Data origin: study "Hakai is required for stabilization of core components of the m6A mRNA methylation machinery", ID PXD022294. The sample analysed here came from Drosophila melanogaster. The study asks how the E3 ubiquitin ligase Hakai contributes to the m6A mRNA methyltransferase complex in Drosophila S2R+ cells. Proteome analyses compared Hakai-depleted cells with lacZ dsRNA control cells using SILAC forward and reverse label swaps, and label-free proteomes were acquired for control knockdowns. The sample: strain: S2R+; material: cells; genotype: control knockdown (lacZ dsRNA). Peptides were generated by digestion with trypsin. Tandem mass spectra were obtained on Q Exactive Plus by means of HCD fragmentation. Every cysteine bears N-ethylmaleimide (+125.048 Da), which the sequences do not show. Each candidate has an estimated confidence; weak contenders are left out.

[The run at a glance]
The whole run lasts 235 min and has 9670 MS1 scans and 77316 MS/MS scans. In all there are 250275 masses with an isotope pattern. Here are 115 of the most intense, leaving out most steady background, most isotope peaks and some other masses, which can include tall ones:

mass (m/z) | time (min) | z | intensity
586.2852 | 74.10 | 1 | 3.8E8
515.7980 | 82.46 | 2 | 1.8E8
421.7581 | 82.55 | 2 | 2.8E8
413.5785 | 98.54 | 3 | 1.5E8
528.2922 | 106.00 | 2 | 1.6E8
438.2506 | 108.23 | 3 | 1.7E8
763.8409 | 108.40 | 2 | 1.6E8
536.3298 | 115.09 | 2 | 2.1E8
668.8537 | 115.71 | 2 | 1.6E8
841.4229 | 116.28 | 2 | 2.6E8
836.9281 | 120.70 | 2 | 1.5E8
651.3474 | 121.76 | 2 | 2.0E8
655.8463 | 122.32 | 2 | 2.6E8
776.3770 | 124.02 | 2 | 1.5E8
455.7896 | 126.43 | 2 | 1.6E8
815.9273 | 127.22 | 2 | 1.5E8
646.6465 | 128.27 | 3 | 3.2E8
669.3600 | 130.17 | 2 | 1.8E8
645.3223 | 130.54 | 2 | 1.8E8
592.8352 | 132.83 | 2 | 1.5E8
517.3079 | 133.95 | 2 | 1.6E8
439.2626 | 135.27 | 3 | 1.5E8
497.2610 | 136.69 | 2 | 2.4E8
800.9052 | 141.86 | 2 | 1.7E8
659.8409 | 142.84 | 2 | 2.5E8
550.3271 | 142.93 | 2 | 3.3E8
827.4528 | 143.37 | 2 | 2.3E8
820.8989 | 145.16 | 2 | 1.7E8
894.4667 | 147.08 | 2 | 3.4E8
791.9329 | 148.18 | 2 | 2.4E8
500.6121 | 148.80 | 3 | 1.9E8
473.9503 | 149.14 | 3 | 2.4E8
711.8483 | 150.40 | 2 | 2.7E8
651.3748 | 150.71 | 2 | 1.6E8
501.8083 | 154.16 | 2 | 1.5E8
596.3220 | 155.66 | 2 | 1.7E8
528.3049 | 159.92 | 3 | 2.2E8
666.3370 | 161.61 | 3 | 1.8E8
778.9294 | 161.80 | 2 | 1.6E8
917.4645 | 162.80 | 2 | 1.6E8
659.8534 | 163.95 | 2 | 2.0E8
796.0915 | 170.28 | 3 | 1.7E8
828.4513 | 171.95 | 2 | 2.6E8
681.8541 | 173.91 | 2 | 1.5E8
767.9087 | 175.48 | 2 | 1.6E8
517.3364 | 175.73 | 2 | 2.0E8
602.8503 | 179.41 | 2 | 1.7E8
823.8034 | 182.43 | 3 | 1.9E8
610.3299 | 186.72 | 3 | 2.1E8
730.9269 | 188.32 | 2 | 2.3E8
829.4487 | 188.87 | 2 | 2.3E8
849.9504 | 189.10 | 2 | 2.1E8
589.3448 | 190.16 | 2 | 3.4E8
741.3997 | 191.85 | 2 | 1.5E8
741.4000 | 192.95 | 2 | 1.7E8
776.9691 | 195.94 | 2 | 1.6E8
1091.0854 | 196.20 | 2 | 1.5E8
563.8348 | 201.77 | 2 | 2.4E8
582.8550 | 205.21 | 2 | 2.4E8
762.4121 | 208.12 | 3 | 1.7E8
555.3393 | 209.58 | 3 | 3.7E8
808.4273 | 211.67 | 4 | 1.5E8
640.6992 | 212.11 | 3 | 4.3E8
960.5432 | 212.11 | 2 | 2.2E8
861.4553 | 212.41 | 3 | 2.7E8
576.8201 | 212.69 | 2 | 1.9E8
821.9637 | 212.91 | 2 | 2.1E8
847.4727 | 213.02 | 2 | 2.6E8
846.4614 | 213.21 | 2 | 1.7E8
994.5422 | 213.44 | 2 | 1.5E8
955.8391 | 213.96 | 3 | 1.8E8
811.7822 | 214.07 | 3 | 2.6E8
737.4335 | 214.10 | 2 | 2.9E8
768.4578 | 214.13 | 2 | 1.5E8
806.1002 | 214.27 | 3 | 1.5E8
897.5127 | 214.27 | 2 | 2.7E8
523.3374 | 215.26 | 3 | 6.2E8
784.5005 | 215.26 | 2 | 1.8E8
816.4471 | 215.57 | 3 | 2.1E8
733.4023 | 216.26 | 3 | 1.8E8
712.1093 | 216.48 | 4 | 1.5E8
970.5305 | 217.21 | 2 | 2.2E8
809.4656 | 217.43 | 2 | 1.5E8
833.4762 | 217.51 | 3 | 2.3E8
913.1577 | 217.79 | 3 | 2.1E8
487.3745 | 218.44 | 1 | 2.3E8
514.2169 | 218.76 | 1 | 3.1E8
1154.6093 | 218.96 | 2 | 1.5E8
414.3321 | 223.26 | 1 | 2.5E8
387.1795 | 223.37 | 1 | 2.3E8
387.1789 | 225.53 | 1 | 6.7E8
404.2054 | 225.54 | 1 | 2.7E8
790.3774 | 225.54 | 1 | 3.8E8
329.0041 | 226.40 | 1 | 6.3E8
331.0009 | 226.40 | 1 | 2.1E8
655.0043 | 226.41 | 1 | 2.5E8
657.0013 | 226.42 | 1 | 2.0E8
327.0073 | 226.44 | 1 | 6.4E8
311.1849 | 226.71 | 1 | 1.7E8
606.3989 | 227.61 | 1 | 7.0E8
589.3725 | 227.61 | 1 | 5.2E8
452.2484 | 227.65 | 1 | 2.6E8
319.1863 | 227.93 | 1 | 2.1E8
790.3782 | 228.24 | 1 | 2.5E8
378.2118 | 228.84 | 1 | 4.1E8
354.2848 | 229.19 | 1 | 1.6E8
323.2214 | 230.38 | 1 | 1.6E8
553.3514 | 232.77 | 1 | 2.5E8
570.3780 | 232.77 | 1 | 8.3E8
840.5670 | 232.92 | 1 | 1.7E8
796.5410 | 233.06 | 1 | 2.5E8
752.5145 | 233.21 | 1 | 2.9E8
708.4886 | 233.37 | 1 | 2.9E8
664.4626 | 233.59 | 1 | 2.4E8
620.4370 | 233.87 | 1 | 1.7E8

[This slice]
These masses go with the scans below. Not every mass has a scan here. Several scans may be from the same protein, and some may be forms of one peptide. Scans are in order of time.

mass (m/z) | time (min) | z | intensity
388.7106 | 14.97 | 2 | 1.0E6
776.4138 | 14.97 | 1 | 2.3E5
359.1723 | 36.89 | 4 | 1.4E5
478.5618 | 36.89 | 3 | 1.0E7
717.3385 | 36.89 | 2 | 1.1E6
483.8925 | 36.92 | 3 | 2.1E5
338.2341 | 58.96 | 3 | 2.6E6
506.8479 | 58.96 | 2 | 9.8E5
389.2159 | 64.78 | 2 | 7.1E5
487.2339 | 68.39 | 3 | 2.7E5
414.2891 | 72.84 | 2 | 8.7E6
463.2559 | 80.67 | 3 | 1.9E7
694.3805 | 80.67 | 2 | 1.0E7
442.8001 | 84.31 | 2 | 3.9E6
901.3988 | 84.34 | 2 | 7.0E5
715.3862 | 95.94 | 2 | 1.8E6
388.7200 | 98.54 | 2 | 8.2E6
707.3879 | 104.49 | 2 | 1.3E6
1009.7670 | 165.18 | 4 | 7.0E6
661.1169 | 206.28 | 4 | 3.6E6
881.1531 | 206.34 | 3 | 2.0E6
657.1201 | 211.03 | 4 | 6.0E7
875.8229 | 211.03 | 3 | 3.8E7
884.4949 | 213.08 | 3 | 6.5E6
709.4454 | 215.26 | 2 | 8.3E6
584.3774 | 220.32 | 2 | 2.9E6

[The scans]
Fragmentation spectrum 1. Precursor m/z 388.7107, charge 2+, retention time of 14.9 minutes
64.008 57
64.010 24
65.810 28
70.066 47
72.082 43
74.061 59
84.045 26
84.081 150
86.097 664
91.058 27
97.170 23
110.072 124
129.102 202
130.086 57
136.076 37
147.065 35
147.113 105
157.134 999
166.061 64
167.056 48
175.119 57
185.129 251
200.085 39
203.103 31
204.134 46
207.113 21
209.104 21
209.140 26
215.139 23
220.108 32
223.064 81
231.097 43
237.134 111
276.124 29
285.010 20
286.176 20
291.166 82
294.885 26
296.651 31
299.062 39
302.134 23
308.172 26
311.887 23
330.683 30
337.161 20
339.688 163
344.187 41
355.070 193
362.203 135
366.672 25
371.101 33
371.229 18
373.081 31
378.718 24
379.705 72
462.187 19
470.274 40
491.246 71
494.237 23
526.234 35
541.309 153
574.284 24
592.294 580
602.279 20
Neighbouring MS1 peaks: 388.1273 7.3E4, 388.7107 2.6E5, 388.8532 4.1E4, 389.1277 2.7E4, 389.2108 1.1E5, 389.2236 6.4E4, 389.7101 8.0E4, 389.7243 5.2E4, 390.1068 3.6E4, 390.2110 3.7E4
Peaks accounted for:
* 74.06 = immonium T
* 84.05 = immonium E-H2O
* 84.08 = immonium K-NH3
* 86.10 = immonium L/I
* 129.10 = y1-H2O
* 130.09 = y1-NH3
* 147.11 = y1
* 157.13 = a2
* 185.13 = b2
* 203.10 = int TE-CO
* 204.13 = y2
* 215.14 = int IT
* 231.10 = int TE
* 286.18 = b3
* 291.17 = y3
* 296.65 = y6²⁺
* 302.13 = int TEA
* 362.20 = y4
* 379.71 = precursor-H2O²⁺
* 491.25 = y5
* 574.28 = y6-H2O
* 592.29 = y6
Best candidate: AITEASGK
Posterior probability: 99%
Source protein: ATP-citrate synthase (Acly, Q7KN85)

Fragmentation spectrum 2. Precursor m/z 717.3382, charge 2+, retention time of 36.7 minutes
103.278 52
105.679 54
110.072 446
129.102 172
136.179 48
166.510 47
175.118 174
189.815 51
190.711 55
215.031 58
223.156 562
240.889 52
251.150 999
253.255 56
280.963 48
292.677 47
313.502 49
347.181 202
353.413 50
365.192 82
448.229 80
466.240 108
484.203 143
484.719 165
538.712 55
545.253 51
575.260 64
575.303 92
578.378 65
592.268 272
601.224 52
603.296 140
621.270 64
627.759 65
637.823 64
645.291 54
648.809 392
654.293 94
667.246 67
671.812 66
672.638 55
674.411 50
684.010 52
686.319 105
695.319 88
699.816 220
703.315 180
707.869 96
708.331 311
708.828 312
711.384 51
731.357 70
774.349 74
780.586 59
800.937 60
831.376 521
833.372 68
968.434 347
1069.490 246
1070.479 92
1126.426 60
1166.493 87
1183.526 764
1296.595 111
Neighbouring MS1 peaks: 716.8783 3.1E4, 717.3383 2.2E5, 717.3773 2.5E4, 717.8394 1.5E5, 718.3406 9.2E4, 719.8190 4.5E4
Peaks accounted for:
* 110.07 = immonium H
* 175.12 = y1
* 223.16 = a2
* 251.15 = b2
* 347.18 = b3-H2O
* 365.19 = b3
* 448.23 = b4-H2O
* 466.24 = b4
* 484.72 = y9²⁺
* 575.26 = y4
* 575.30 = a5
* 592.27 = y11²⁺
* 603.30 = b5
* 621.27 = b12-H2O²⁺
* 648.81 = y12²⁺
* 703.32 = y6
* 708.33 = precursor-H2O²⁺
* 708.83 = precursor-NH3²⁺
* 731.36 = b7
* 774.35 = y7
* 831.38 = y8
* 968.43 = y9
* 1069.49 = y10
* 1166.49 = y11-NH3
* 1183.53 = y11
Best candidate: HLNTHGAGAATCR
Posterior probability: 99%
Source protein: ATP-citrate synthase (Acly, Q7KN85)

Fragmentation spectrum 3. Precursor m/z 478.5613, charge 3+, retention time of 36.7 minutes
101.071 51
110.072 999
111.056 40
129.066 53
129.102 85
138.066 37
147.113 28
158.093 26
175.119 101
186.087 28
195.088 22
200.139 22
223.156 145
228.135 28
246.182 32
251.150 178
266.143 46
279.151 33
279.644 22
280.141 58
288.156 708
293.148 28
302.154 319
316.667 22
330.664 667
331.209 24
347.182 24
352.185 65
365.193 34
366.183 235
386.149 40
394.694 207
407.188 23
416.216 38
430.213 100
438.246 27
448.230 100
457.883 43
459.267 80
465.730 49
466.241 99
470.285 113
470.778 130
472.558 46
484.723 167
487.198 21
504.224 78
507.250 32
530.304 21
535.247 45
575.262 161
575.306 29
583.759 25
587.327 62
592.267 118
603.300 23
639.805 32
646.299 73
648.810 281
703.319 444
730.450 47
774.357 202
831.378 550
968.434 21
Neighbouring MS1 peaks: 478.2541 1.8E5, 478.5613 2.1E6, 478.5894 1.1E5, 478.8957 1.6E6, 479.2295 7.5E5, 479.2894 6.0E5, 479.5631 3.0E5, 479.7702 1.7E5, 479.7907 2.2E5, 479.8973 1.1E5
Same neutral mass as scan 2, in a different charge state and at about the same time. Shared peaks include scan 2's y4, y6, y7, y8, y9, y9²⁺, y11²⁺ and y12²⁺.
Peaks accounted for:
* 101.07 = int GA-CO
* 110.07 = immonium H
* 129.07 = int GA
* 158.09 = y1-NH3
* 175.12 = y1
* 186.09 = int GAG
* 195.09 = int HG
* 200.14 = int LN-CO
* 223.16 = a2
* 228.14 = int LN
* 251.15 = b2
* 293.15 = b5-H2O²⁺
* 302.15 = b5²⁺
* 330.66 = b6²⁺
* 347.18 = b3-H2O
* 365.19 = b3
* 366.18 = b7²⁺
* 386.15 = y2-NH3
* 394.69 = b8²⁺
* 407.19 = y8-H2O²⁺
* 430.21 = b9²⁺
* 438.25 = a4
* 448.23 = b4-H2O
* 465.73 = b10²⁺
* 466.24 = b4
* 472.56 = precursor-H2O³⁺
* 484.72 = y9²⁺
* 487.20 = y3-NH3
* 504.22 = y3
* 507.25 = b11-H2O²⁺
* 535.25 = y10²⁺
* 575.26 = y4
* 575.31 = a5
* 583.76 = y11-NH3²⁺
* 592.27 = y11²⁺
* 603.30 = b5
* 639.81 = y12-H2O²⁺
* 646.30 = y5
* 648.81 = y12²⁺
* 703.32 = y6
* 774.36 = y7
* 831.38 = y8
* 968.43 = y9
Best candidate: HLNTHGAGAATCR
Posterior probability: 99%
Source protein: ATP-citrate synthase (Acly, Q7KN85)

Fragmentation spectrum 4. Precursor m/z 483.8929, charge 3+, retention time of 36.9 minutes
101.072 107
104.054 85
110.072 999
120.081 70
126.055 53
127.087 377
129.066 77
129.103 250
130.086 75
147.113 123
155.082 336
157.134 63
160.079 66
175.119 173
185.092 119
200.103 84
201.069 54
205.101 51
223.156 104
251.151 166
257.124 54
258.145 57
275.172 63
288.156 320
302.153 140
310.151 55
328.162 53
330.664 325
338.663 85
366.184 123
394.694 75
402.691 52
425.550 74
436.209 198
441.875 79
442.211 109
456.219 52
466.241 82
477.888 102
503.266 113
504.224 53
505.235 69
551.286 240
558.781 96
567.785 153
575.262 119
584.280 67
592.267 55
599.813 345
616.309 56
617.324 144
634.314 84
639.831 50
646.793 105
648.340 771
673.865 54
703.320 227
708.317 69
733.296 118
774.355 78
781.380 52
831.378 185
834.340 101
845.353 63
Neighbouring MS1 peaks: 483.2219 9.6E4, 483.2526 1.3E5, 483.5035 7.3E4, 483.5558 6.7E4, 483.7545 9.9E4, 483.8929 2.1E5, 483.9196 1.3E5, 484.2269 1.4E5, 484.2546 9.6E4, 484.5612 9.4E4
Compared with scan 3, this peptide measures about 15.99 Da heavier. The peaks in common include that scan's b2, b4, y1, y3, y4, y6, y7 and y8. Moved by the same mass, divided by the ion's charge: scan 3's b5²⁺ to 310.15, b6²⁺ to 338.66, b8²⁺ to 402.69.
Peaks accounted for:
* 110.07 = immonium H
* 175.12 = y1
* 200.10 = int AGA
* 223.16 = a2
* 251.15 = b2
* 257.12 = int GAGA
* 310.15 = b5²⁺
* 338.66 = b6²⁺
* 402.69 = b8²⁺
* 466.24 = b4
* 477.89 = precursor-H2O³⁺
* 504.22 = y3
* 575.26 = y4
* 703.32 = y6
* 774.36 = y7
* 831.38 = y8
Best candidate: HLNTH(ox)GAGAATCR
Posterior probability: 90%
Source protein: ATP-citrate synthase (Acly, Q7KN85)

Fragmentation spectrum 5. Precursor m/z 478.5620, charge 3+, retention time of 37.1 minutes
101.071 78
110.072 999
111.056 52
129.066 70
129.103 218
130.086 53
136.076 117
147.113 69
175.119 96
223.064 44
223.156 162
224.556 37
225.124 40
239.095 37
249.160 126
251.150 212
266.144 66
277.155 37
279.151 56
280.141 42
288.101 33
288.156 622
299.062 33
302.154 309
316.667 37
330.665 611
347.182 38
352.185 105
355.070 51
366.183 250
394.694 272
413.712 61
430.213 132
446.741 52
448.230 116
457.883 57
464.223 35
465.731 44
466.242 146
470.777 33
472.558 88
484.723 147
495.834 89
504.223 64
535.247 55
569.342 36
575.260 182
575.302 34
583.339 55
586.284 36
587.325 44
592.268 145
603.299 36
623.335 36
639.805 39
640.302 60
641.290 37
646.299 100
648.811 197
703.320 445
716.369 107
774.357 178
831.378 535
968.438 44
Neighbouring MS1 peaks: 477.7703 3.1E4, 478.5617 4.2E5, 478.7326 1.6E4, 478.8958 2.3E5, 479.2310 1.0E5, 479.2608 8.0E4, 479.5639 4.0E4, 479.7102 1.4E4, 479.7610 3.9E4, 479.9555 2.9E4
Same precursor as scan 3 and at about the same time. Recurring here: that scan's y6, y7, y8, y9, y9²⁺, y10²⁺, y11²⁺ and y12²⁺.
Peaks accounted for:
* 101.07 = int GA-CO
* 110.07 = immonium H
* 129.07 = int GA
* 175.12 = y1
* 223.16 = a2
* 251.15 = b2
* 302.15 = b5²⁺
* 330.67 = b6²⁺
* 347.18 = b3-H2O
* 366.18 = b7²⁺
* 394.69 = b8²⁺
* 430.21 = b9²⁺
* 448.23 = b4-H2O
* 465.73 = b10²⁺
* 466.24 = b4
* 472.56 = precursor-H2O³⁺
* 484.72 = y9²⁺
* 504.22 = y3
* 535.25 = y10²⁺
* 575.26 = y4
* 575.30 = a5
* 592.27 = y11²⁺
* 603.30 = b5
* 639.81 = y12-H2O²⁺
* 640.30 = y12-NH3²⁺
* 646.30 = y5
* 648.81 = y12²⁺
* 703.32 = y6
* 774.36 = y7
* 831.38 = y8
* 968.44 = y9
Best candidate: HLNTHGAGAATCR
Posterior probability: 99%
Source protein: ATP-citrate synthase (Acly, Q7KN85)

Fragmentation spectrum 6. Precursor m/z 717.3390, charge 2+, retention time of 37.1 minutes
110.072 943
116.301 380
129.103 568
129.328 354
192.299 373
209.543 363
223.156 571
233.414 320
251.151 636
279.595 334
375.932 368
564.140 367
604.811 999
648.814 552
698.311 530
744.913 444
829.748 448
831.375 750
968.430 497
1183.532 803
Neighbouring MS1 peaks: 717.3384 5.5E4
The same neutral mass as scan 5, at another charge and at about the same time. The peaks in common include that scan's b2, y8, y9 and y12²⁺.
Peaks accounted for:
* 110.07 = immonium H
* 223.16 = a2
* 251.15 = b2
* 648.81 = y12²⁺
* 831.38 = y8
* 968.43 = y9
* 1183.53 = y11
Best candidate: HLNTHGAGAATCR
Posterior probability: 90%
Source protein: ATP-citrate synthase (Acly, Q7KN85)

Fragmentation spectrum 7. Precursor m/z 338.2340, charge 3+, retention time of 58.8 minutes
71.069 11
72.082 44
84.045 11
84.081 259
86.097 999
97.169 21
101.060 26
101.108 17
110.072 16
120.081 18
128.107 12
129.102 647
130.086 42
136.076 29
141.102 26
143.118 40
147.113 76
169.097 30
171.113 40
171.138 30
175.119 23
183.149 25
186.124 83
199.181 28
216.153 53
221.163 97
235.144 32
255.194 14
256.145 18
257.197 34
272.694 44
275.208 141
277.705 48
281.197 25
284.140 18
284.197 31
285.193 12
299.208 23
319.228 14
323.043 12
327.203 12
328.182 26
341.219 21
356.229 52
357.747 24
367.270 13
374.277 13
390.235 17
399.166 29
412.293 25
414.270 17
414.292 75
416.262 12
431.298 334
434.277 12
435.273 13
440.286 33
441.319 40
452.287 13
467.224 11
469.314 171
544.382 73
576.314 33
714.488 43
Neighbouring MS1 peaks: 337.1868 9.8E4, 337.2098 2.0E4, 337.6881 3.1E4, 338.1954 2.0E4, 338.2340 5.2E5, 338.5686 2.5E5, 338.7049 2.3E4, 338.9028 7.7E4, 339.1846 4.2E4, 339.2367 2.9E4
Peaks accounted for:
* 72.08 = immonium V
* 84.08 = immonium K-NH3
* 86.10 = immonium L/I
* 101.11 = immonium K
* 129.10 = y1-H2O
* 130.09 = y1-NH3
* 141.10 = b3-H2O²⁺
* 143.12 = int LG-CO
* 147.11 = y1
* 169.10 = b2-NH3
* 171.11 = int LG
* 186.12 = b2
* 216.15 = y4²⁺
* 257.20 = y2-H2O
* 272.69 = y5²⁺
* 275.21 = y2
* 281.20 = b3-H2O
* 284.20 = int LGL
* 285.19 = int GVK
* 299.21 = b3
* 319.23 = y9³⁺
* 341.22 = int GLIG
* 356.23 = b4
* 357.75 = y7²⁺
* 374.28 = y3
* 412.29 = int KLGL
* 414.27 = y4-NH3
* 414.29 = y8²⁺
* 431.30 = y4
* 441.32 = a5
* 452.29 = b5-NH3
* 469.31 = b5
* 544.38 = y5
* 714.49 = y7
Best candidate: GKLGLIGVKK
Posterior probability: 99%
Source protein: ATP-citrate synthase (Acly, Q7KN85)

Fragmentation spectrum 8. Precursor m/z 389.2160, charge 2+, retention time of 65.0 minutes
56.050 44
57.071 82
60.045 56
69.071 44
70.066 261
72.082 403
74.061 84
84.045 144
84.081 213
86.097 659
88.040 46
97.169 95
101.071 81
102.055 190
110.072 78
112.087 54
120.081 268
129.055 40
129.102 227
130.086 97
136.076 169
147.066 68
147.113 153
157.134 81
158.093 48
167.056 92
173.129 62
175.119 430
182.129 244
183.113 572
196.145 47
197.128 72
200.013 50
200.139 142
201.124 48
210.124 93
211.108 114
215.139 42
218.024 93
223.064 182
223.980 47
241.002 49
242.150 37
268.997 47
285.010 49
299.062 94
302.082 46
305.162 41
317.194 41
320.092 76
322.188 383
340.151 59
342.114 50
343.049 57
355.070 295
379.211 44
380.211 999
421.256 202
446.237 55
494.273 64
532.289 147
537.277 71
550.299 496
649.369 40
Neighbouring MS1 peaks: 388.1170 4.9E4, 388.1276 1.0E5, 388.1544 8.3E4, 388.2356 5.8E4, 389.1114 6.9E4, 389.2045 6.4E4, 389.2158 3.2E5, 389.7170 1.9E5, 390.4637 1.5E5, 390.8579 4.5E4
Peaks accounted for: none
Best candidate: no peptide assigned

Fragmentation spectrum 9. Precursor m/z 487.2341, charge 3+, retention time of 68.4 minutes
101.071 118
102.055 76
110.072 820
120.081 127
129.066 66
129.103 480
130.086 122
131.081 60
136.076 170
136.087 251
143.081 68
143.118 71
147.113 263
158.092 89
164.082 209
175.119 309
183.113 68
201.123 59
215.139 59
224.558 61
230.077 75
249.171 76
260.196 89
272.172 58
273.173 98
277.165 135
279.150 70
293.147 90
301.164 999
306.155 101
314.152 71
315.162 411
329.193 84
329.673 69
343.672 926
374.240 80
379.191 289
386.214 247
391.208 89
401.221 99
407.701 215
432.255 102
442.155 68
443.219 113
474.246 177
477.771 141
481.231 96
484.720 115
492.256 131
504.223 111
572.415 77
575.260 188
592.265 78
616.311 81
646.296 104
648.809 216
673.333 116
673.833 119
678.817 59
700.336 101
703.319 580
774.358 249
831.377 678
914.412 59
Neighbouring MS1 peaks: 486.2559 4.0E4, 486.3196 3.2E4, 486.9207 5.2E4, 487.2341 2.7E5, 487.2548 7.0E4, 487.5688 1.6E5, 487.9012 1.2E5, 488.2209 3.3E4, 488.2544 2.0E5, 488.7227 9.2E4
Against scan 5, the neutral mass is about 26.02 Da heavier. Recurring here: that scan's y4, y5, y6, y7, y8, y9²⁺, y11²⁺ and y12²⁺. Moved by the same mass, divided by the ion's charge: scan 5's b2 to 277.17, b4 to 492.26, b5²⁺ to 315.16, b6²⁺ to 343.67, b7²⁺ to 379.19.
Peaks accounted for:
* 101.07 = int GA-CO
* 110.07 = immonium H
* 129.07 = int GA
* 136.09 = a1
* 143.08 = int AA
* 158.09 = y1-NH3
* 164.08 = b1
* 175.12 = y1
* 249.17 = a2
* 277.17 = b2
* 306.16 = b5-H2O²⁺
* 315.16 = b5²⁺
* 343.67 = b6²⁺
* 379.19 = b7²⁺
* 391.21 = b3
* 407.70 = b8²⁺
* 443.22 = b9²⁺
* 474.25 = b4-H2O
* 481.23 = precursor-H2O³⁺
* 484.72 = y9²⁺
* 492.26 = b4
* 504.22 = y3
* 575.26 = y4
* 592.27 = y11²⁺
* 646.30 = y5
* 648.81 = y12²⁺
* 703.32 = y6
* 774.36 = y7
* 831.38 = y8
Best candidate: (+26)-HLNTHGAGAATCR
Posterior probability: 90%
Source protein: ATP-citrate synthase (Acly, Q7KN85)

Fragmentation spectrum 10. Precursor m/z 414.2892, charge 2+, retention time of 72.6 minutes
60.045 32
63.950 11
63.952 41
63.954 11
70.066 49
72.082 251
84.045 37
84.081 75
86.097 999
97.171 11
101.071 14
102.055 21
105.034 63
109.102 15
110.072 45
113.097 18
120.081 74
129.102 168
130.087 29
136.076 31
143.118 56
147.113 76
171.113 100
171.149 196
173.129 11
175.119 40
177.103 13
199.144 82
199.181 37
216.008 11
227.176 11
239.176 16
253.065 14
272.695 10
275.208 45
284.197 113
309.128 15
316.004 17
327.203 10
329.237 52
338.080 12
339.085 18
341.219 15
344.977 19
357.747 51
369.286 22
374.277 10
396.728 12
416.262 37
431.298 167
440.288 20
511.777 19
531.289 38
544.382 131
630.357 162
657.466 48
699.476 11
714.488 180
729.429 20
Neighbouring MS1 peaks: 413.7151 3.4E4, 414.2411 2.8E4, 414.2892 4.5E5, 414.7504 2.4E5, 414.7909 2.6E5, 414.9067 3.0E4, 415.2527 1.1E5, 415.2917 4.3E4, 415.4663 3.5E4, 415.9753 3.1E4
Against scan 7, the neutral mass is about 185.12 Da lighter. The peaks in common include scan 7's y1, y2, y3, y4, y5, y5²⁺, y7 and y7²⁺. Moved by the same mass: that scan's b4 to 171.11 (b2 here), b5 to 284.20 (b3 here).
Peaks accounted for:
* 72.08 = immonium V
* 84.08 = immonium K-NH3
* 86.10 = immonium L/I
* 129.10 = y1-H2O
* 130.09 = y1-NH3
* 143.12 = a2
* 147.11 = y1
* 171.11 = b2
* 199.18 = int LI-CO
* 227.18 = int LI
* 272.70 = y5²⁺
* 275.21 = y2
* 284.20 = b3
* 329.24 = y6²⁺
* 341.22 = int GLIG
* 357.75 = y7²⁺
* 374.28 = y3
* 431.30 = y4
* 544.38 = y5
* 657.47 = y6
* 714.49 = y7
Best candidate: LGLIGVKK
Posterior probability: 99%
Source protein: ATP-citrate synthase (Acly, Q7KN85)
Apparently also in the isolation window: VVVDLQR [z=2] - y1 175.12, b2 199.14, y3 416.26, y4 531.29, y5 630.36, y6 729.43

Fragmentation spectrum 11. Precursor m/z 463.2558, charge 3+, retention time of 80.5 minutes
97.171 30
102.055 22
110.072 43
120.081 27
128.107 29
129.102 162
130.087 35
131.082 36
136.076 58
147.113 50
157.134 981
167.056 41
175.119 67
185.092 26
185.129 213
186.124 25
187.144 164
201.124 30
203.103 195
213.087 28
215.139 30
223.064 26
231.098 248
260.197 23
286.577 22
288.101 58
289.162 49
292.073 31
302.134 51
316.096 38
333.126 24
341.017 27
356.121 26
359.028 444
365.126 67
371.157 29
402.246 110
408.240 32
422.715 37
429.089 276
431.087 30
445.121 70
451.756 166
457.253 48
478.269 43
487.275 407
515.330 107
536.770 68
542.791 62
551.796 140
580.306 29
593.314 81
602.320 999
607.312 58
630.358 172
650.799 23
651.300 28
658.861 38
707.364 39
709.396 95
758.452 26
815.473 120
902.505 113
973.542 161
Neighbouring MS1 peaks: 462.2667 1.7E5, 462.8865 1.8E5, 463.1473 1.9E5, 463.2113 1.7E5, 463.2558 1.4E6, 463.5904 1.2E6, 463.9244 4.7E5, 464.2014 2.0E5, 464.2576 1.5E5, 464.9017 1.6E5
Compared with scan 1, the neutral mass is about 611.34 Da heavier. The peaks in common include that scan's b2. Shifted by that mass, divided by the ion's charge: that scan's y1 to 758.45 (y6 here), y2 to 815.47 (y7 here), y3 to 902.51 (y8 here), y4 to 973.54 (y9 here), y6²⁺ to 602.32 (y11²⁺ here).
Peaks accounted for:
* 102.06 = immonium E
* 157.13 = a2
* 175.12 = y1
* 185.13 = b2
* 186.12 = int GK
* 187.14 = int IT-CO
* 203.10 = int TE-CO
* 213.09 = int TE-H2O
* 215.14 = int IT
* 231.10 = int TE
* 289.16 = y2
* 302.13 = int TEA
* 402.25 = y3
* 408.24 = y7²⁺
* 451.76 = y8²⁺
* 457.25 = precursor-H2O³⁺
* 478.27 = y9-H2O²⁺
* 487.28 = y9²⁺
* 515.33 = y4
* 542.79 = y10-H2O²⁺
* 551.80 = y10²⁺
* 593.31 = y11-H2O²⁺
* 602.32 = y11²⁺
* 630.36 = y5
* 658.86 = y12²⁺
* 758.45 = y6
* 815.47 = y7
* 902.51 = y8
* 973.54 = y9
Best candidate: AITEASGKDILNR
Posterior probability: 99%
Source protein: ATP-citrate synthase (Acly, Q7KN85)

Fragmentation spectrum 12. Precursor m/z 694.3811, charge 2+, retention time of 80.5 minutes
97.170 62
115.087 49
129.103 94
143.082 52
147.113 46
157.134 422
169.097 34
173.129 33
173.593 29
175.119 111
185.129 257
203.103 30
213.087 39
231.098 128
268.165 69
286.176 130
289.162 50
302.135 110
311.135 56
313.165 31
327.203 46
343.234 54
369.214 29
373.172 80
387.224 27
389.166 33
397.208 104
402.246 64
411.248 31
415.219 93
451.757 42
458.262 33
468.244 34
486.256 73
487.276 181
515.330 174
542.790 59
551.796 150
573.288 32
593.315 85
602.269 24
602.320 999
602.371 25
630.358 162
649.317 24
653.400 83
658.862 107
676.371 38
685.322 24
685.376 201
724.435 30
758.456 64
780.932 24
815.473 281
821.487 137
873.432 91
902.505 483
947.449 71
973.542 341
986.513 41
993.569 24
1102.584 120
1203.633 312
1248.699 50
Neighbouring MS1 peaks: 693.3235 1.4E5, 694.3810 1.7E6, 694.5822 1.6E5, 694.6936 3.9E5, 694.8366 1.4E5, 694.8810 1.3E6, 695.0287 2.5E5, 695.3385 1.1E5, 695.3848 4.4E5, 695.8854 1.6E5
Same neutral mass as scan 11, in a different charge state and at about the same time. Shared peaks include scan 11's y7, y8, y8²⁺, y9, y9²⁺, y10²⁺, y11²⁺ and y12²⁺.
Peaks accounted for:
* 157.13 = a2
* 175.12 = y1
* 185.13 = b2
* 203.10 = int TE-CO
* 213.09 = int TE-H2O
* 231.10 = int TE
* 268.17 = b3-H2O
* 286.18 = b3
* 289.16 = y2
* 302.14 = int TEA
* 387.22 = a4
* 389.17 = int TEAS
* 397.21 = b4-H2O
* 402.25 = y3
* 415.22 = b4
* 451.76 = y8²⁺
* 458.26 = a5
* 468.24 = b5-H2O
* 486.26 = b5
* 487.28 = y9²⁺
* 515.33 = y4
* 542.79 = y10-H2O²⁺
* 551.80 = y10²⁺
* 573.29 = b6
* 593.32 = y11-H2O²⁺
* 602.32 = y11²⁺
* 630.36 = y5
* 658.86 = y12²⁺
* 685.38 = precursor-H2O²⁺
* 758.46 = y6
* 815.47 = y7
* 873.43 = b9
* 902.51 = y8
* 973.54 = y9
* 986.51 = b10
* 1102.58 = y10
* 1203.63 = y11
Best candidate: AITEASGKDILNR
Posterior probability: 99%
Source protein: ATP-citrate synthase (Acly, Q7KN85)

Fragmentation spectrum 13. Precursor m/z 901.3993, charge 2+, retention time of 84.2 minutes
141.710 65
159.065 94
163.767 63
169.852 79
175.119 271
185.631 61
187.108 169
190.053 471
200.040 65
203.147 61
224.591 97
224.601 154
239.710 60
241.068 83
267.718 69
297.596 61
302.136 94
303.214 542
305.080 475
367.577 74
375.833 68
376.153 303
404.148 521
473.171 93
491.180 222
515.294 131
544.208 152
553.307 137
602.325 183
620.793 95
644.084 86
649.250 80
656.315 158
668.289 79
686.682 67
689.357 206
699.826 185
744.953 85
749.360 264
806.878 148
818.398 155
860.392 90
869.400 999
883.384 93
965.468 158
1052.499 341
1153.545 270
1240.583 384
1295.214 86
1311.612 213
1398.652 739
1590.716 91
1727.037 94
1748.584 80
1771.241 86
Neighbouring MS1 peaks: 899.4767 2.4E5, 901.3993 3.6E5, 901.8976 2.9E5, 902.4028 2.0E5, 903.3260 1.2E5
Peaks accounted for:
* 175.12 = y1
* 187.11 = int VS
* 190.05 = b1
* 302.14 = int DVS
* 303.21 = y2
* 305.08 = b2
* 376.15 = a3
* 404.15 = b3
* 473.17 = b4-H2O
* 491.18 = b4
* 515.29 = y4
* 544.21 = b5-H2O
* 602.33 = y5
* 620.79 = y11²⁺
* 649.25 = b6
* 656.32 = y12²⁺
* 689.36 = y6
* 699.83 = y13²⁺
* 749.36 = y14²⁺
* 806.88 = y15²⁺
* 818.40 = y7
* 869.40 = precursor-CH4SO²⁺
* 965.47 = y8
* 1052.50 = y9
* 1153.55 = y10
* 1240.58 = y11
* 1311.61 = y12
* 1398.65 = y13
Best candidate: (ac)-M(ox)DVSASTSFESSPDKR
Posterior probability: 99%
Source protein: IP17475p (A1A735)

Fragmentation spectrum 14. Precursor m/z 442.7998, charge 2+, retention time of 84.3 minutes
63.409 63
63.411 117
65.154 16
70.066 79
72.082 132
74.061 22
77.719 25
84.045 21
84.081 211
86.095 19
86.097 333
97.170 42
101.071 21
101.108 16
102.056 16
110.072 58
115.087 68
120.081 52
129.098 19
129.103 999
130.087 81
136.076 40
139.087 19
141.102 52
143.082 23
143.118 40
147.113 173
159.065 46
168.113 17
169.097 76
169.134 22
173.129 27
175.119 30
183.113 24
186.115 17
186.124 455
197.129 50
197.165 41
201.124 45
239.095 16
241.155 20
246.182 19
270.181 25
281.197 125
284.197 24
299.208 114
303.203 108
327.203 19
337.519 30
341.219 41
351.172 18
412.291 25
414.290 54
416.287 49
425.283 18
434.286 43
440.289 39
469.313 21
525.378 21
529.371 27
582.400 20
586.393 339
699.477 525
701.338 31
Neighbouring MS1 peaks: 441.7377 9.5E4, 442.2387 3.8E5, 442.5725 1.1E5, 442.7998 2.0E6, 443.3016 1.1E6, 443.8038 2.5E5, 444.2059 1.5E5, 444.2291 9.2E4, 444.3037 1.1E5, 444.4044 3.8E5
Against scan 7, the neutral mass is about 128.10 Da lighter. Recurring here: scan 7's b2, b3, b5 and y1. Moved by the same mass: that scan's y3 to 246.18 (y2 here), y4 to 303.20 (y3 here), y5 to 416.29 (y4 here), y7 to 586.39 (y6 here).
Peaks accounted for:
* 72.08 = immonium V
* 84.08 = immonium K-NH3
* 86.10 = immonium L/I
* 101.11 = immonium K
* 129.10 = y1-H2O
* 130.09 = y1-NH3
* 147.11 = y1
* 168.11 = b2-H2O
* 169.10 = b2-NH3
* 186.12 = b2
* 246.18 = y2
* 270.18 = int IGV
* 281.20 = b3-H2O
* 284.20 = int LGL
* 299.21 = b3
* 303.20 = y3
* 341.22 = int GLIG
* 412.29 = int KLGL
* 414.29 = y8²⁺
* 416.29 = y4
* 434.29 = precursor-NH3²⁺
* 469.31 = b5
* 529.37 = y5
* 582.40 = b6
* 586.39 = y6
* 699.48 = y7
Best candidate: GKLGLIGVK
Posterior probability: 99%
Source protein: ATP-citrate synthase (Acly, Q7KN85)

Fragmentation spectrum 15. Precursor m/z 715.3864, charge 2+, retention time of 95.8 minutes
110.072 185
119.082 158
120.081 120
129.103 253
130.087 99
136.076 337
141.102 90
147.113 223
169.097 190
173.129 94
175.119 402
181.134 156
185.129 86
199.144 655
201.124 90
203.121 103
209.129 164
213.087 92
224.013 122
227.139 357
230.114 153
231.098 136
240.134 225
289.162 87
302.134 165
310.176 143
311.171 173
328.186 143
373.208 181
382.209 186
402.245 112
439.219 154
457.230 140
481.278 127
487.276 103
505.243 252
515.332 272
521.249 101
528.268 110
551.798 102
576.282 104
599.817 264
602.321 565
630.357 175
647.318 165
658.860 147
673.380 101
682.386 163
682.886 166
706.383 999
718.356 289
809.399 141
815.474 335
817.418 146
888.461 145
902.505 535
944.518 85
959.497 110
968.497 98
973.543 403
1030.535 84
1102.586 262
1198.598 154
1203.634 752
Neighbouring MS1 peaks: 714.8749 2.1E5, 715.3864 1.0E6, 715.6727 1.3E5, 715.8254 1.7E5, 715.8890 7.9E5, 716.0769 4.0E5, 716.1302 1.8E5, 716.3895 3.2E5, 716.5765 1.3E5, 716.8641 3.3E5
Compared with scan 12, this peptide measures about 42.01 Da heavier. Recurring here: scan 12's y8, y9, y9²⁺, y10, y10²⁺, y11, y11²⁺ and y12²⁺. Shifted by that mass: that scan's b2 to 227.14, b3 to 328.19, b4 to 457.23, b5 to 528.27.
Peaks accounted for:
* 175.12 = y1
* 199.14 = a2
* 209.13 = b2-H2O
* 213.09 = int TE-H2O
* 227.14 = b2
* 231.10 = int TE
* 289.16 = y2
* 302.13 = int TEA
* 310.18 = b3-H2O
* 328.19 = b3
* 402.25 = y3
* 439.22 = b4-H2O
* 457.23 = b4
* 487.28 = y9²⁺
* 515.33 = y4
* 528.27 = b5
* 551.80 = y10²⁺
* 602.32 = y11²⁺
* 630.36 = y5
* 658.86 = y12²⁺
* 706.38 = precursor-H2O²⁺
* 815.47 = y7
* 902.51 = y8
* 973.54 = y9
* 1102.59 = y10
* 1203.63 = y11
Best candidate: (ac)-AITEASGKDILNR
Posterior probability: 85%
Source protein: ATP-citrate synthase (Acly, Q7KN85)

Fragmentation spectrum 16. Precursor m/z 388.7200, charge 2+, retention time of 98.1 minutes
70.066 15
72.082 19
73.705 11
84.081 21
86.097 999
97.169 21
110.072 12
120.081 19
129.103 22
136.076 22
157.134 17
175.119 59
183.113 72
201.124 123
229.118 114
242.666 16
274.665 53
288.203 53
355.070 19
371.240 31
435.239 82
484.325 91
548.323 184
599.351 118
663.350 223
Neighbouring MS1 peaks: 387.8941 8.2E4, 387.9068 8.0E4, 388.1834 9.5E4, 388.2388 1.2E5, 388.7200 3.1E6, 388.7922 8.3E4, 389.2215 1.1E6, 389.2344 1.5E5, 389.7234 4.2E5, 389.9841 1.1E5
Peaks accounted for: none
Best candidate: unidentified

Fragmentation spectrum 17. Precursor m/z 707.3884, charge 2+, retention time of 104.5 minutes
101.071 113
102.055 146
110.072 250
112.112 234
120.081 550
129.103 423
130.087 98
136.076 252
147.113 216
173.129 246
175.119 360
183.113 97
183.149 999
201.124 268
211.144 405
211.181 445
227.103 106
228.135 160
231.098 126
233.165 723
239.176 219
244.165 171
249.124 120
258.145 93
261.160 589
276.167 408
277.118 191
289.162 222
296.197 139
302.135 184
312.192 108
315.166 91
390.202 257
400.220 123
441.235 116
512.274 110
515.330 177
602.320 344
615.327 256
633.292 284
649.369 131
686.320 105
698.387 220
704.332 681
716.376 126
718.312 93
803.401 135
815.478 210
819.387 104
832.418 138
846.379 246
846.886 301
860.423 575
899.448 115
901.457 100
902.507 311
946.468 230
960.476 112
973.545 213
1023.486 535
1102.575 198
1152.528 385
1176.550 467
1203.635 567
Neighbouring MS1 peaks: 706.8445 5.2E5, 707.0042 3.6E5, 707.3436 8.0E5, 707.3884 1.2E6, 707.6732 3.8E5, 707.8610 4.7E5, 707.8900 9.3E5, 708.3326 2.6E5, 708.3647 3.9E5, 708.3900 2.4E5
Compared with scan 12, the neutral mass is about 26.01 Da heavier. Recurring here: scan 12's y1, y2, y4, y7, y8, y9, y11 and y11²⁺. Shifted by that mass: that scan's b2 to 211.14, b3 to 312.19, b4 to 441.24, b5 to 512.27, b9 to 899.45.
Peaks accounted for:
* 102.06 = immonium E
* 175.12 = y1
* 183.15 = a2
* 211.14 = b2
* 289.16 = y2
* 302.14 = int TEA
* 312.19 = b3
* 441.24 = b4
* 512.27 = b5
* 515.33 = y4
* 602.32 = y11²⁺
* 698.39 = precursor-H2O²⁺
* 815.48 = y7
* 899.45 = b9
* 902.51 = y8
* 973.55 = y9
* 1203.64 = y11
Best candidate: (+26)-AITEASGKDILNR
Posterior probability: 55%
Source protein: ATP-citrate synthase (Acly, Q7KN85), if the peptide is right

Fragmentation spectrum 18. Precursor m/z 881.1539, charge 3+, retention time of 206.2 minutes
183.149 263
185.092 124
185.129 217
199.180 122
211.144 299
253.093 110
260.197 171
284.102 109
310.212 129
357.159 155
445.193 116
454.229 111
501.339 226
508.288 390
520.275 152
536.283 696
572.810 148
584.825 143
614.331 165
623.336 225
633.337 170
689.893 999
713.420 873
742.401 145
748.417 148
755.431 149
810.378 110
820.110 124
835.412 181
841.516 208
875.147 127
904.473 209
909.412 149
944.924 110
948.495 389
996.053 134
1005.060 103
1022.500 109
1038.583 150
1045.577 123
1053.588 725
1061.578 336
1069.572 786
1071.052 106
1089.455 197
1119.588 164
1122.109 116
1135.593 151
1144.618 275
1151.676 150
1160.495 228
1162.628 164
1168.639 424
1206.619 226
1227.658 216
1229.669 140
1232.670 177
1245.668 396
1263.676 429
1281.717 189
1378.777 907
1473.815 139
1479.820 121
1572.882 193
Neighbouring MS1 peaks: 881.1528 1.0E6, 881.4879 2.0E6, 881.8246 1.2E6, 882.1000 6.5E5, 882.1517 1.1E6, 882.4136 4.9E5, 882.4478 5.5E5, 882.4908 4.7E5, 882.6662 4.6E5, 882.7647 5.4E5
Peaks accounted for:
* 183.15 = int PL-CO
* 185.13 = b2
* 211.14 = int PL
* 253.09 = int DH
* 260.20 = y2
* 310.21 = int PLV
* 357.16 = int CK
* 454.23 = int PDQL
* 501.34 = y4
* 508.29 = a5
* 536.28 = b5
* 572.81 = b10-H2O²⁺
* 584.83 = y9²⁺
* 623.34 = b11-H2O²⁺
* 633.34 = b6
* 689.89 = y11²⁺
* 713.42 = y6
* 835.41 = b7
* 841.52 = y7
* 875.15 = precursor-H2O³⁺
* 948.50 = b8
* 996.05 = y16-H2O²⁺
* 1005.06 = y16²⁺
* 1053.59 = y17²⁺
* 1061.58 = b9
* 1069.57 = y8
* 1071.05 = b18²⁺
* 1122.11 = y18²⁺
* 1144.62 = b10-H2O
* 1162.63 = b10
* 1168.64 = y9
* 1245.67 = b11-H2O
* 1263.68 = b11
* 1281.72 = y10
* 1378.78 = y11
* 1473.82 = b13
* 1479.82 = y12
* 1572.88 = b14
Best candidate: LAVDHPW(ox)LLTTPLVCKPDQLIK
Posterior probability: 90%
Source protein: ATP-citrate synthase (Acly, Q7KN85)

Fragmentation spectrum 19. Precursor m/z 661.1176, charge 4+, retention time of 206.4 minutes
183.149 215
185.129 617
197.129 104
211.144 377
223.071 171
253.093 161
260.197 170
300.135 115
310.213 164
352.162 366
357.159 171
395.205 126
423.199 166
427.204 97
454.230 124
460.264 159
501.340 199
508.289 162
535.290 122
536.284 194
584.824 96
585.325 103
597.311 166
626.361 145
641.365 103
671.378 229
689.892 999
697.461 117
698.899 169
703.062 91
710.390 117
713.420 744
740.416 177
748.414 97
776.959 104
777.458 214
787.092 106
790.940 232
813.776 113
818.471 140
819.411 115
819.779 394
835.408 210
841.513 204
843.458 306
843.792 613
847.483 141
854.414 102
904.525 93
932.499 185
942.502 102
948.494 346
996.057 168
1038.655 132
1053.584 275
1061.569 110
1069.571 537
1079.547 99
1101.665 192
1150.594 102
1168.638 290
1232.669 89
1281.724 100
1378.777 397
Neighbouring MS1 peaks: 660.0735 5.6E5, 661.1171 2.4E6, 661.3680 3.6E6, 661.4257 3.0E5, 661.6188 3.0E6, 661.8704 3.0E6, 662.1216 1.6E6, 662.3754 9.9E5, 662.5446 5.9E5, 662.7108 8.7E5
Same neutral mass as scan 18, at another charge and at about the same time. Shared peaks include that scan's y7, y8, y9, y9²⁺, y10, y11, y11²⁺ and y17²⁺.
Peaks accounted for:
* 183.15 = int PL-CO
* 185.13 = b2
* 211.14 = int PL
* 253.09 = int DH
* 260.20 = y2
* 300.14 = int PW(ox)
* 310.21 = int PLV
* 352.16 = int VDH
* 357.16 = int CK
* 423.20 = int AVDH
* 454.23 = int PDQL
* 460.26 = y11³⁺
* 501.34 = y4
* 508.29 = a5
* 535.29 = y8²⁺
* 536.28 = b5
* 584.82 = y9²⁺
* 585.33 = y9²⁺ 13C
* 641.37 = y10²⁺
* 689.89 = y11²⁺
* 713.42 = y6
* 740.42 = y12²⁺
* 748.41 = y18³⁺
* 790.94 = y13²⁺
* 819.78 = y20³⁺
* 835.41 = b7
* 841.51 = y7
* 843.46 = y21³⁺
* 843.79 = y21³⁺ 13C
* 847.48 = y14²⁺
* 948.49 = b8
* 996.06 = y16-H2O²⁺
* 1053.58 = y17²⁺
* 1061.57 = b9
* 1069.57 = y8
* 1168.64 = y9
* 1281.72 = y10
* 1378.78 = y11
Best candidate: LAVDHPW(ox)LLTTPLVCKPDQLIK
Posterior probability: 70%
Source protein: ATP-citrate synthase (Acly, Q7KN85), if the peptide is right

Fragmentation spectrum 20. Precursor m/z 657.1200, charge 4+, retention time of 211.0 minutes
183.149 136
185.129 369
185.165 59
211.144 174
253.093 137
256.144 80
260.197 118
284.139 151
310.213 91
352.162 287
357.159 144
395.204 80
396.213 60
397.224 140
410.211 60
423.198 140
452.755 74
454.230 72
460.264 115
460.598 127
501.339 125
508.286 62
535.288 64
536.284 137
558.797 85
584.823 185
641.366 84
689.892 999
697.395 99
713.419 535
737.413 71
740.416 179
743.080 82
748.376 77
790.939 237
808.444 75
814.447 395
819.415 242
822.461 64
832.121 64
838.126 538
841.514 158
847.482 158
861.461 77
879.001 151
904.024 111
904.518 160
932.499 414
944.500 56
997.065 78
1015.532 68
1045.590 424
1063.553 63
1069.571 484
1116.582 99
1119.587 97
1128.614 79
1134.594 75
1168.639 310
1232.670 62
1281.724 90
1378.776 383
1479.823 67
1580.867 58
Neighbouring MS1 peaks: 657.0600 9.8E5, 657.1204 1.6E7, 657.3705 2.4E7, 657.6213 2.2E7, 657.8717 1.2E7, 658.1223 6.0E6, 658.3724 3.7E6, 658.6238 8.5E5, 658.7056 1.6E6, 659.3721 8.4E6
Relative to scan 18, the neutral mass is about 15.99 Da lighter. The peaks in common include scan 18's y7, y8, y9, y9²⁺, y10, y11, y11²⁺ and y12. Moved by the same mass, divided by the ion's charge: scan 18's b7 to 819.42, b8 to 932.50, b9 to 1045.59, y16²⁺ to 997.07.
Peaks accounted for:
* 183.15 = int PL-CO
* 185.13 = b2
* 211.14 = int PL
* 253.09 = int DH
* 256.14 = int PW-CO
* 260.20 = y2
* 284.14 = int PW
* 310.21 = int PLV
* 352.16 = int VDH
* 357.16 = int CK
* 397.22 = int PWL
* 410.21 = b7²⁺
* 423.20 = int AVDH
* 454.23 = int PDQL
* 460.26 = y11³⁺
* 460.60 = y11³⁺ 13C
* 501.34 = y4
* 508.29 = a5
* 535.29 = y8²⁺
* 536.28 = b5
* 584.82 = y9²⁺
* 641.37 = y10²⁺
* 689.89 = y11²⁺
* 697.40 = y17³⁺
* 713.42 = y6
* 740.42 = y12²⁺
* 743.08 = y18³⁺
* 790.94 = y13²⁺
* 814.45 = y20³⁺
* 819.42 = b7
* 838.13 = y21³⁺
* 841.51 = y7
* 847.48 = y14²⁺
* 904.02 = y15²⁺
* 904.52 = y15²⁺ 13C
* 932.50 = b8
* 997.07 = y16²⁺
* 1045.59 = b9
* 1069.57 = y8
* 1128.61 = b10-H2O
* 1168.64 = y9
* 1281.72 = y10
* 1378.78 = y11
* 1479.82 = y12
* 1580.87 = y13
Best candidate: LAVDHPWLLTTPLVCKPDQLIK
Posterior probability: 99%
Source protein: ATP-citrate synthase (Acly, Q7KN85)

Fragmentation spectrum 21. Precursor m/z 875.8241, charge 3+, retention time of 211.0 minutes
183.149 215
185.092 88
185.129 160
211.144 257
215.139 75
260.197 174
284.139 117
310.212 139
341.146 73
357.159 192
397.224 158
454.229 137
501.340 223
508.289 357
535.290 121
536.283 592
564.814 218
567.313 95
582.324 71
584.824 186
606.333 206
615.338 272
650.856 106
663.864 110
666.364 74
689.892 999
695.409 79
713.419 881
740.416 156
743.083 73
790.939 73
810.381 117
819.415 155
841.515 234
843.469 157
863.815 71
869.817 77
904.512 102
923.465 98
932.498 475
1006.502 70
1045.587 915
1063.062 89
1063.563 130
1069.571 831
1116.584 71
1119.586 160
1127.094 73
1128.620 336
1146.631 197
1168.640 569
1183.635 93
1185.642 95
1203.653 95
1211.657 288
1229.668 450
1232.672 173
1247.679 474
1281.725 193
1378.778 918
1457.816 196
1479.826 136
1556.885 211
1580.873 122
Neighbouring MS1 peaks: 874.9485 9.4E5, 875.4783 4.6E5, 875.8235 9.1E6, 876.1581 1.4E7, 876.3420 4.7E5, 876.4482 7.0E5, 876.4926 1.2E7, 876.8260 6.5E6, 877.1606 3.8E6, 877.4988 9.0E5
Same neutral mass as scan 20, at another charge and at about the same time. Shared peaks include scan 20's y9²⁺, y10, y11, y11²⁺, y12, y12²⁺, y13 and y13²⁺.
Peaks accounted for:
* 183.15 = int PL-CO
* 185.13 = b2
* 211.14 = int PL
* 215.14 = int LT
* 260.20 = y2
* 284.14 = int PW
* 310.21 = int PLV
* 341.15 = int PDQ
* 357.16 = int CK
* 397.22 = int PWL
* 454.23 = int PDQL
* 501.34 = y4
* 508.29 = a5
* 535.29 = y8²⁺
* 536.28 = b5
* 564.81 = b10-H2O²⁺
* 567.31 = int PDQLI
* 584.82 = y9²⁺
* 615.34 = b11-H2O²⁺
* 663.86 = b12-H2O²⁺
* 666.36 = int PLVCK
* 689.89 = y11²⁺
* 695.41 = y6-H2O
* 713.42 = y6
* 740.42 = y12²⁺
* 790.94 = y13²⁺
* 819.42 = b7
* 841.52 = y7
* 869.82 = precursor-H2O³⁺
* 932.50 = b8
* 1045.59 = b9
* 1063.06 = b18²⁺
* 1063.56 = b18²⁺ 13C
* 1069.57 = y8
* 1127.09 = b19²⁺
* 1128.62 = b10-H2O
* 1146.63 = b10
* 1168.64 = y9
* 1183.64 = b20²⁺
* 1229.67 = b11-H2O
* 1247.68 = b11
* 1281.73 = y10
* 1378.78 = y11
* 1457.82 = b13
* 1479.83 = y12
* 1556.89 = b14
* 1580.87 = y13
Best candidate: LAVDHPWLLTTPLVCKPDQLIK
Posterior probability: 99%
Source protein: ATP-citrate synthase (Acly, Q7KN85)

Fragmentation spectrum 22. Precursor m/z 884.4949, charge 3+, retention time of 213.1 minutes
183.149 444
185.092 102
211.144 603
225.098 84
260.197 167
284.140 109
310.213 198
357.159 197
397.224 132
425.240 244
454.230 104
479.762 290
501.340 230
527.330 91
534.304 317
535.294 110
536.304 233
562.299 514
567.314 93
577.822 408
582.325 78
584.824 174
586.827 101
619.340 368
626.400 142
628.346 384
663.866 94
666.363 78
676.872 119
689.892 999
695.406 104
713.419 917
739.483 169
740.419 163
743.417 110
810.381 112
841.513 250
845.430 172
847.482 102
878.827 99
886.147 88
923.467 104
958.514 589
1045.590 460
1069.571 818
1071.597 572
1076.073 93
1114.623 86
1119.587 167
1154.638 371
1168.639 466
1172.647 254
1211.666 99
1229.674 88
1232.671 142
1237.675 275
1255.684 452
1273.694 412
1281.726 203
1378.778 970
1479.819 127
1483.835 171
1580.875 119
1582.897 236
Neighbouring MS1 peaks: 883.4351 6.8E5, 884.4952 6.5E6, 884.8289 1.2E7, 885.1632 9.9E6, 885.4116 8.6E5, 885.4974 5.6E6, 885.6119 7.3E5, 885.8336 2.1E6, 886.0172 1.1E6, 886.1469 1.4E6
Peaks accounted for:
* 183.15 = a2
* 211.14 = b2
* 260.20 = y2
* 284.14 = int PW
* 310.21 = b3
* 357.16 = int CK
* 397.22 = int PWL
* 425.24 = b4
* 454.23 = int PDQL
* 479.76 = b8²⁺
* 501.34 = y4
* 534.30 = a5
* 535.29 = y8²⁺
* 536.30 = b9²⁺
* 562.30 = b5
* 567.31 = int PDQLI
* 577.82 = b10-H2O²⁺
* 584.82 = y9²⁺
* 586.83 = b10²⁺
* 628.35 = b11-H2O²⁺
* 666.36 = int PLVCK
* 676.87 = b12-H2O²⁺
* 689.89 = y11²⁺
* 695.41 = y6-H2O
* 713.42 = y6
* 740.42 = y12²⁺
* 841.51 = y7
* 845.43 = b7
* 847.48 = y14²⁺
* 958.51 = b8
* 1045.59 = y17²⁺
* 1069.57 = y8
* 1071.60 = b9
* 1076.07 = b18²⁺
* 1154.64 = b10-H2O
* 1168.64 = y9
* 1172.65 = b10
* 1255.68 = b11-H2O
* 1273.69 = b11
* 1281.73 = y10
* 1378.78 = y11
* 1479.82 = y12
* 1483.84 = b13
* 1580.88 = y13
* 1582.90 = b14
Best candidate: (+26)-LAVDHPWLLTTPLVCKPDQLIK
Posterior probability: 45%
Source protein: ATP-citrate synthase (Acly, Q7KN85), if the peptide is right

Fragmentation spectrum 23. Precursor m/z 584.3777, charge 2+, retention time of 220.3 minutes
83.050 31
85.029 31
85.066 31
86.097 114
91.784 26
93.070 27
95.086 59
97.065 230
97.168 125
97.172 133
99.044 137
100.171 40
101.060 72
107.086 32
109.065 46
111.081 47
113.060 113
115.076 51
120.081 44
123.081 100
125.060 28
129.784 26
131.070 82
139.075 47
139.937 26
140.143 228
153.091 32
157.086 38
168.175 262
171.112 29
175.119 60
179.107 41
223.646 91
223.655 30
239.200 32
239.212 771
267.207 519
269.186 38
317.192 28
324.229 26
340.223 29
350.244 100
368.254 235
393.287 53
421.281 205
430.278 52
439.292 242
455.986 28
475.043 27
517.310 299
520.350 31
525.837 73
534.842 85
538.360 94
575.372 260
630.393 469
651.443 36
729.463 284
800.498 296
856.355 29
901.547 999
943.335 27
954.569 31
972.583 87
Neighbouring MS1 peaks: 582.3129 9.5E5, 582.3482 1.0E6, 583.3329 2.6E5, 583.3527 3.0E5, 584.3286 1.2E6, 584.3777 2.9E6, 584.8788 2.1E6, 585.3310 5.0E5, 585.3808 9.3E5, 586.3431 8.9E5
Peaks accounted for: none
Best candidate: none found

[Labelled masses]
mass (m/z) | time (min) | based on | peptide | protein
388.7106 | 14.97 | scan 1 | AITEASGK | Acly
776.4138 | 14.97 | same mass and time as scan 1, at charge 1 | AITEASGK | Acly
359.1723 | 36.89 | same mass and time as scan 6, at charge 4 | HLNTHGAGAATCR | Acly
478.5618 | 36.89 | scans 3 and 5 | HLNTHGAGAATCR | Acly
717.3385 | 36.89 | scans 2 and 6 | HLNTHGAGAATCR | Acly
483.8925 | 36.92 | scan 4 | HLNTH(ox)GAGAATCR | Acly
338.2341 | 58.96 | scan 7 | GKLGLIGVKK | Acly
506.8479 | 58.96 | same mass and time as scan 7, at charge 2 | GKLGLIGVKK | Acly
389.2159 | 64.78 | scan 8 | unknown | -
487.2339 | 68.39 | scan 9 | (+26)-HLNTHGAGAATCR | Acly
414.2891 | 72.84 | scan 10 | LGLIGVKK | Acly
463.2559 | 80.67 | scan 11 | AITEASGKDILNR | Acly
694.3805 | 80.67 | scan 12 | AITEASGKDILNR | Acly
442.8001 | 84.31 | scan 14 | GKLGLIGVK | Acly
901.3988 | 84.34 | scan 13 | (ac)-M(ox)DVSASTSFESSPDKR | IP17475p (A1A735)
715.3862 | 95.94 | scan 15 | (ac)-AITEASGKDILNR | Acly
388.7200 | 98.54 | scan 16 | unknown | -
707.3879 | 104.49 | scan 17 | (+26)-AITEASGKDILNR (uncertain) | Acly, if the peptide is right
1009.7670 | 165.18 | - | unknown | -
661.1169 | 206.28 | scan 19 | LAVDHPW(ox)LLTTPLVCKPDQLIK (uncertain) | Acly, if the peptide is right
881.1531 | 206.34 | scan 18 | LAVDHPW(ox)LLTTPLVCKPDQLIK | Acly
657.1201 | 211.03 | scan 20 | LAVDHPWLLTTPLVCKPDQLIK | Acly
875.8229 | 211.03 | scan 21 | LAVDHPWLLTTPLVCKPDQLIK | Acly
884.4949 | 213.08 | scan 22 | (+26)-LAVDHPWLLTTPLVCKPDQLIK (only a guess) | Acly, if the peptide is right
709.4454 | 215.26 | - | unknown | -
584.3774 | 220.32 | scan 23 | unknown | -

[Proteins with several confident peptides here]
- Scans 1, 2, 3, 4, 5, 6, 7, 9, 10, 11, 12, 14, 15, 18, 20 and 21: 7 peptides of ATP-citrate synthase (Acly, Q7KN85). These scans cover residues 5-30, 43-64 and 67-76 of its 1112 residues. Scans 17, 19 and 22 may belong here too.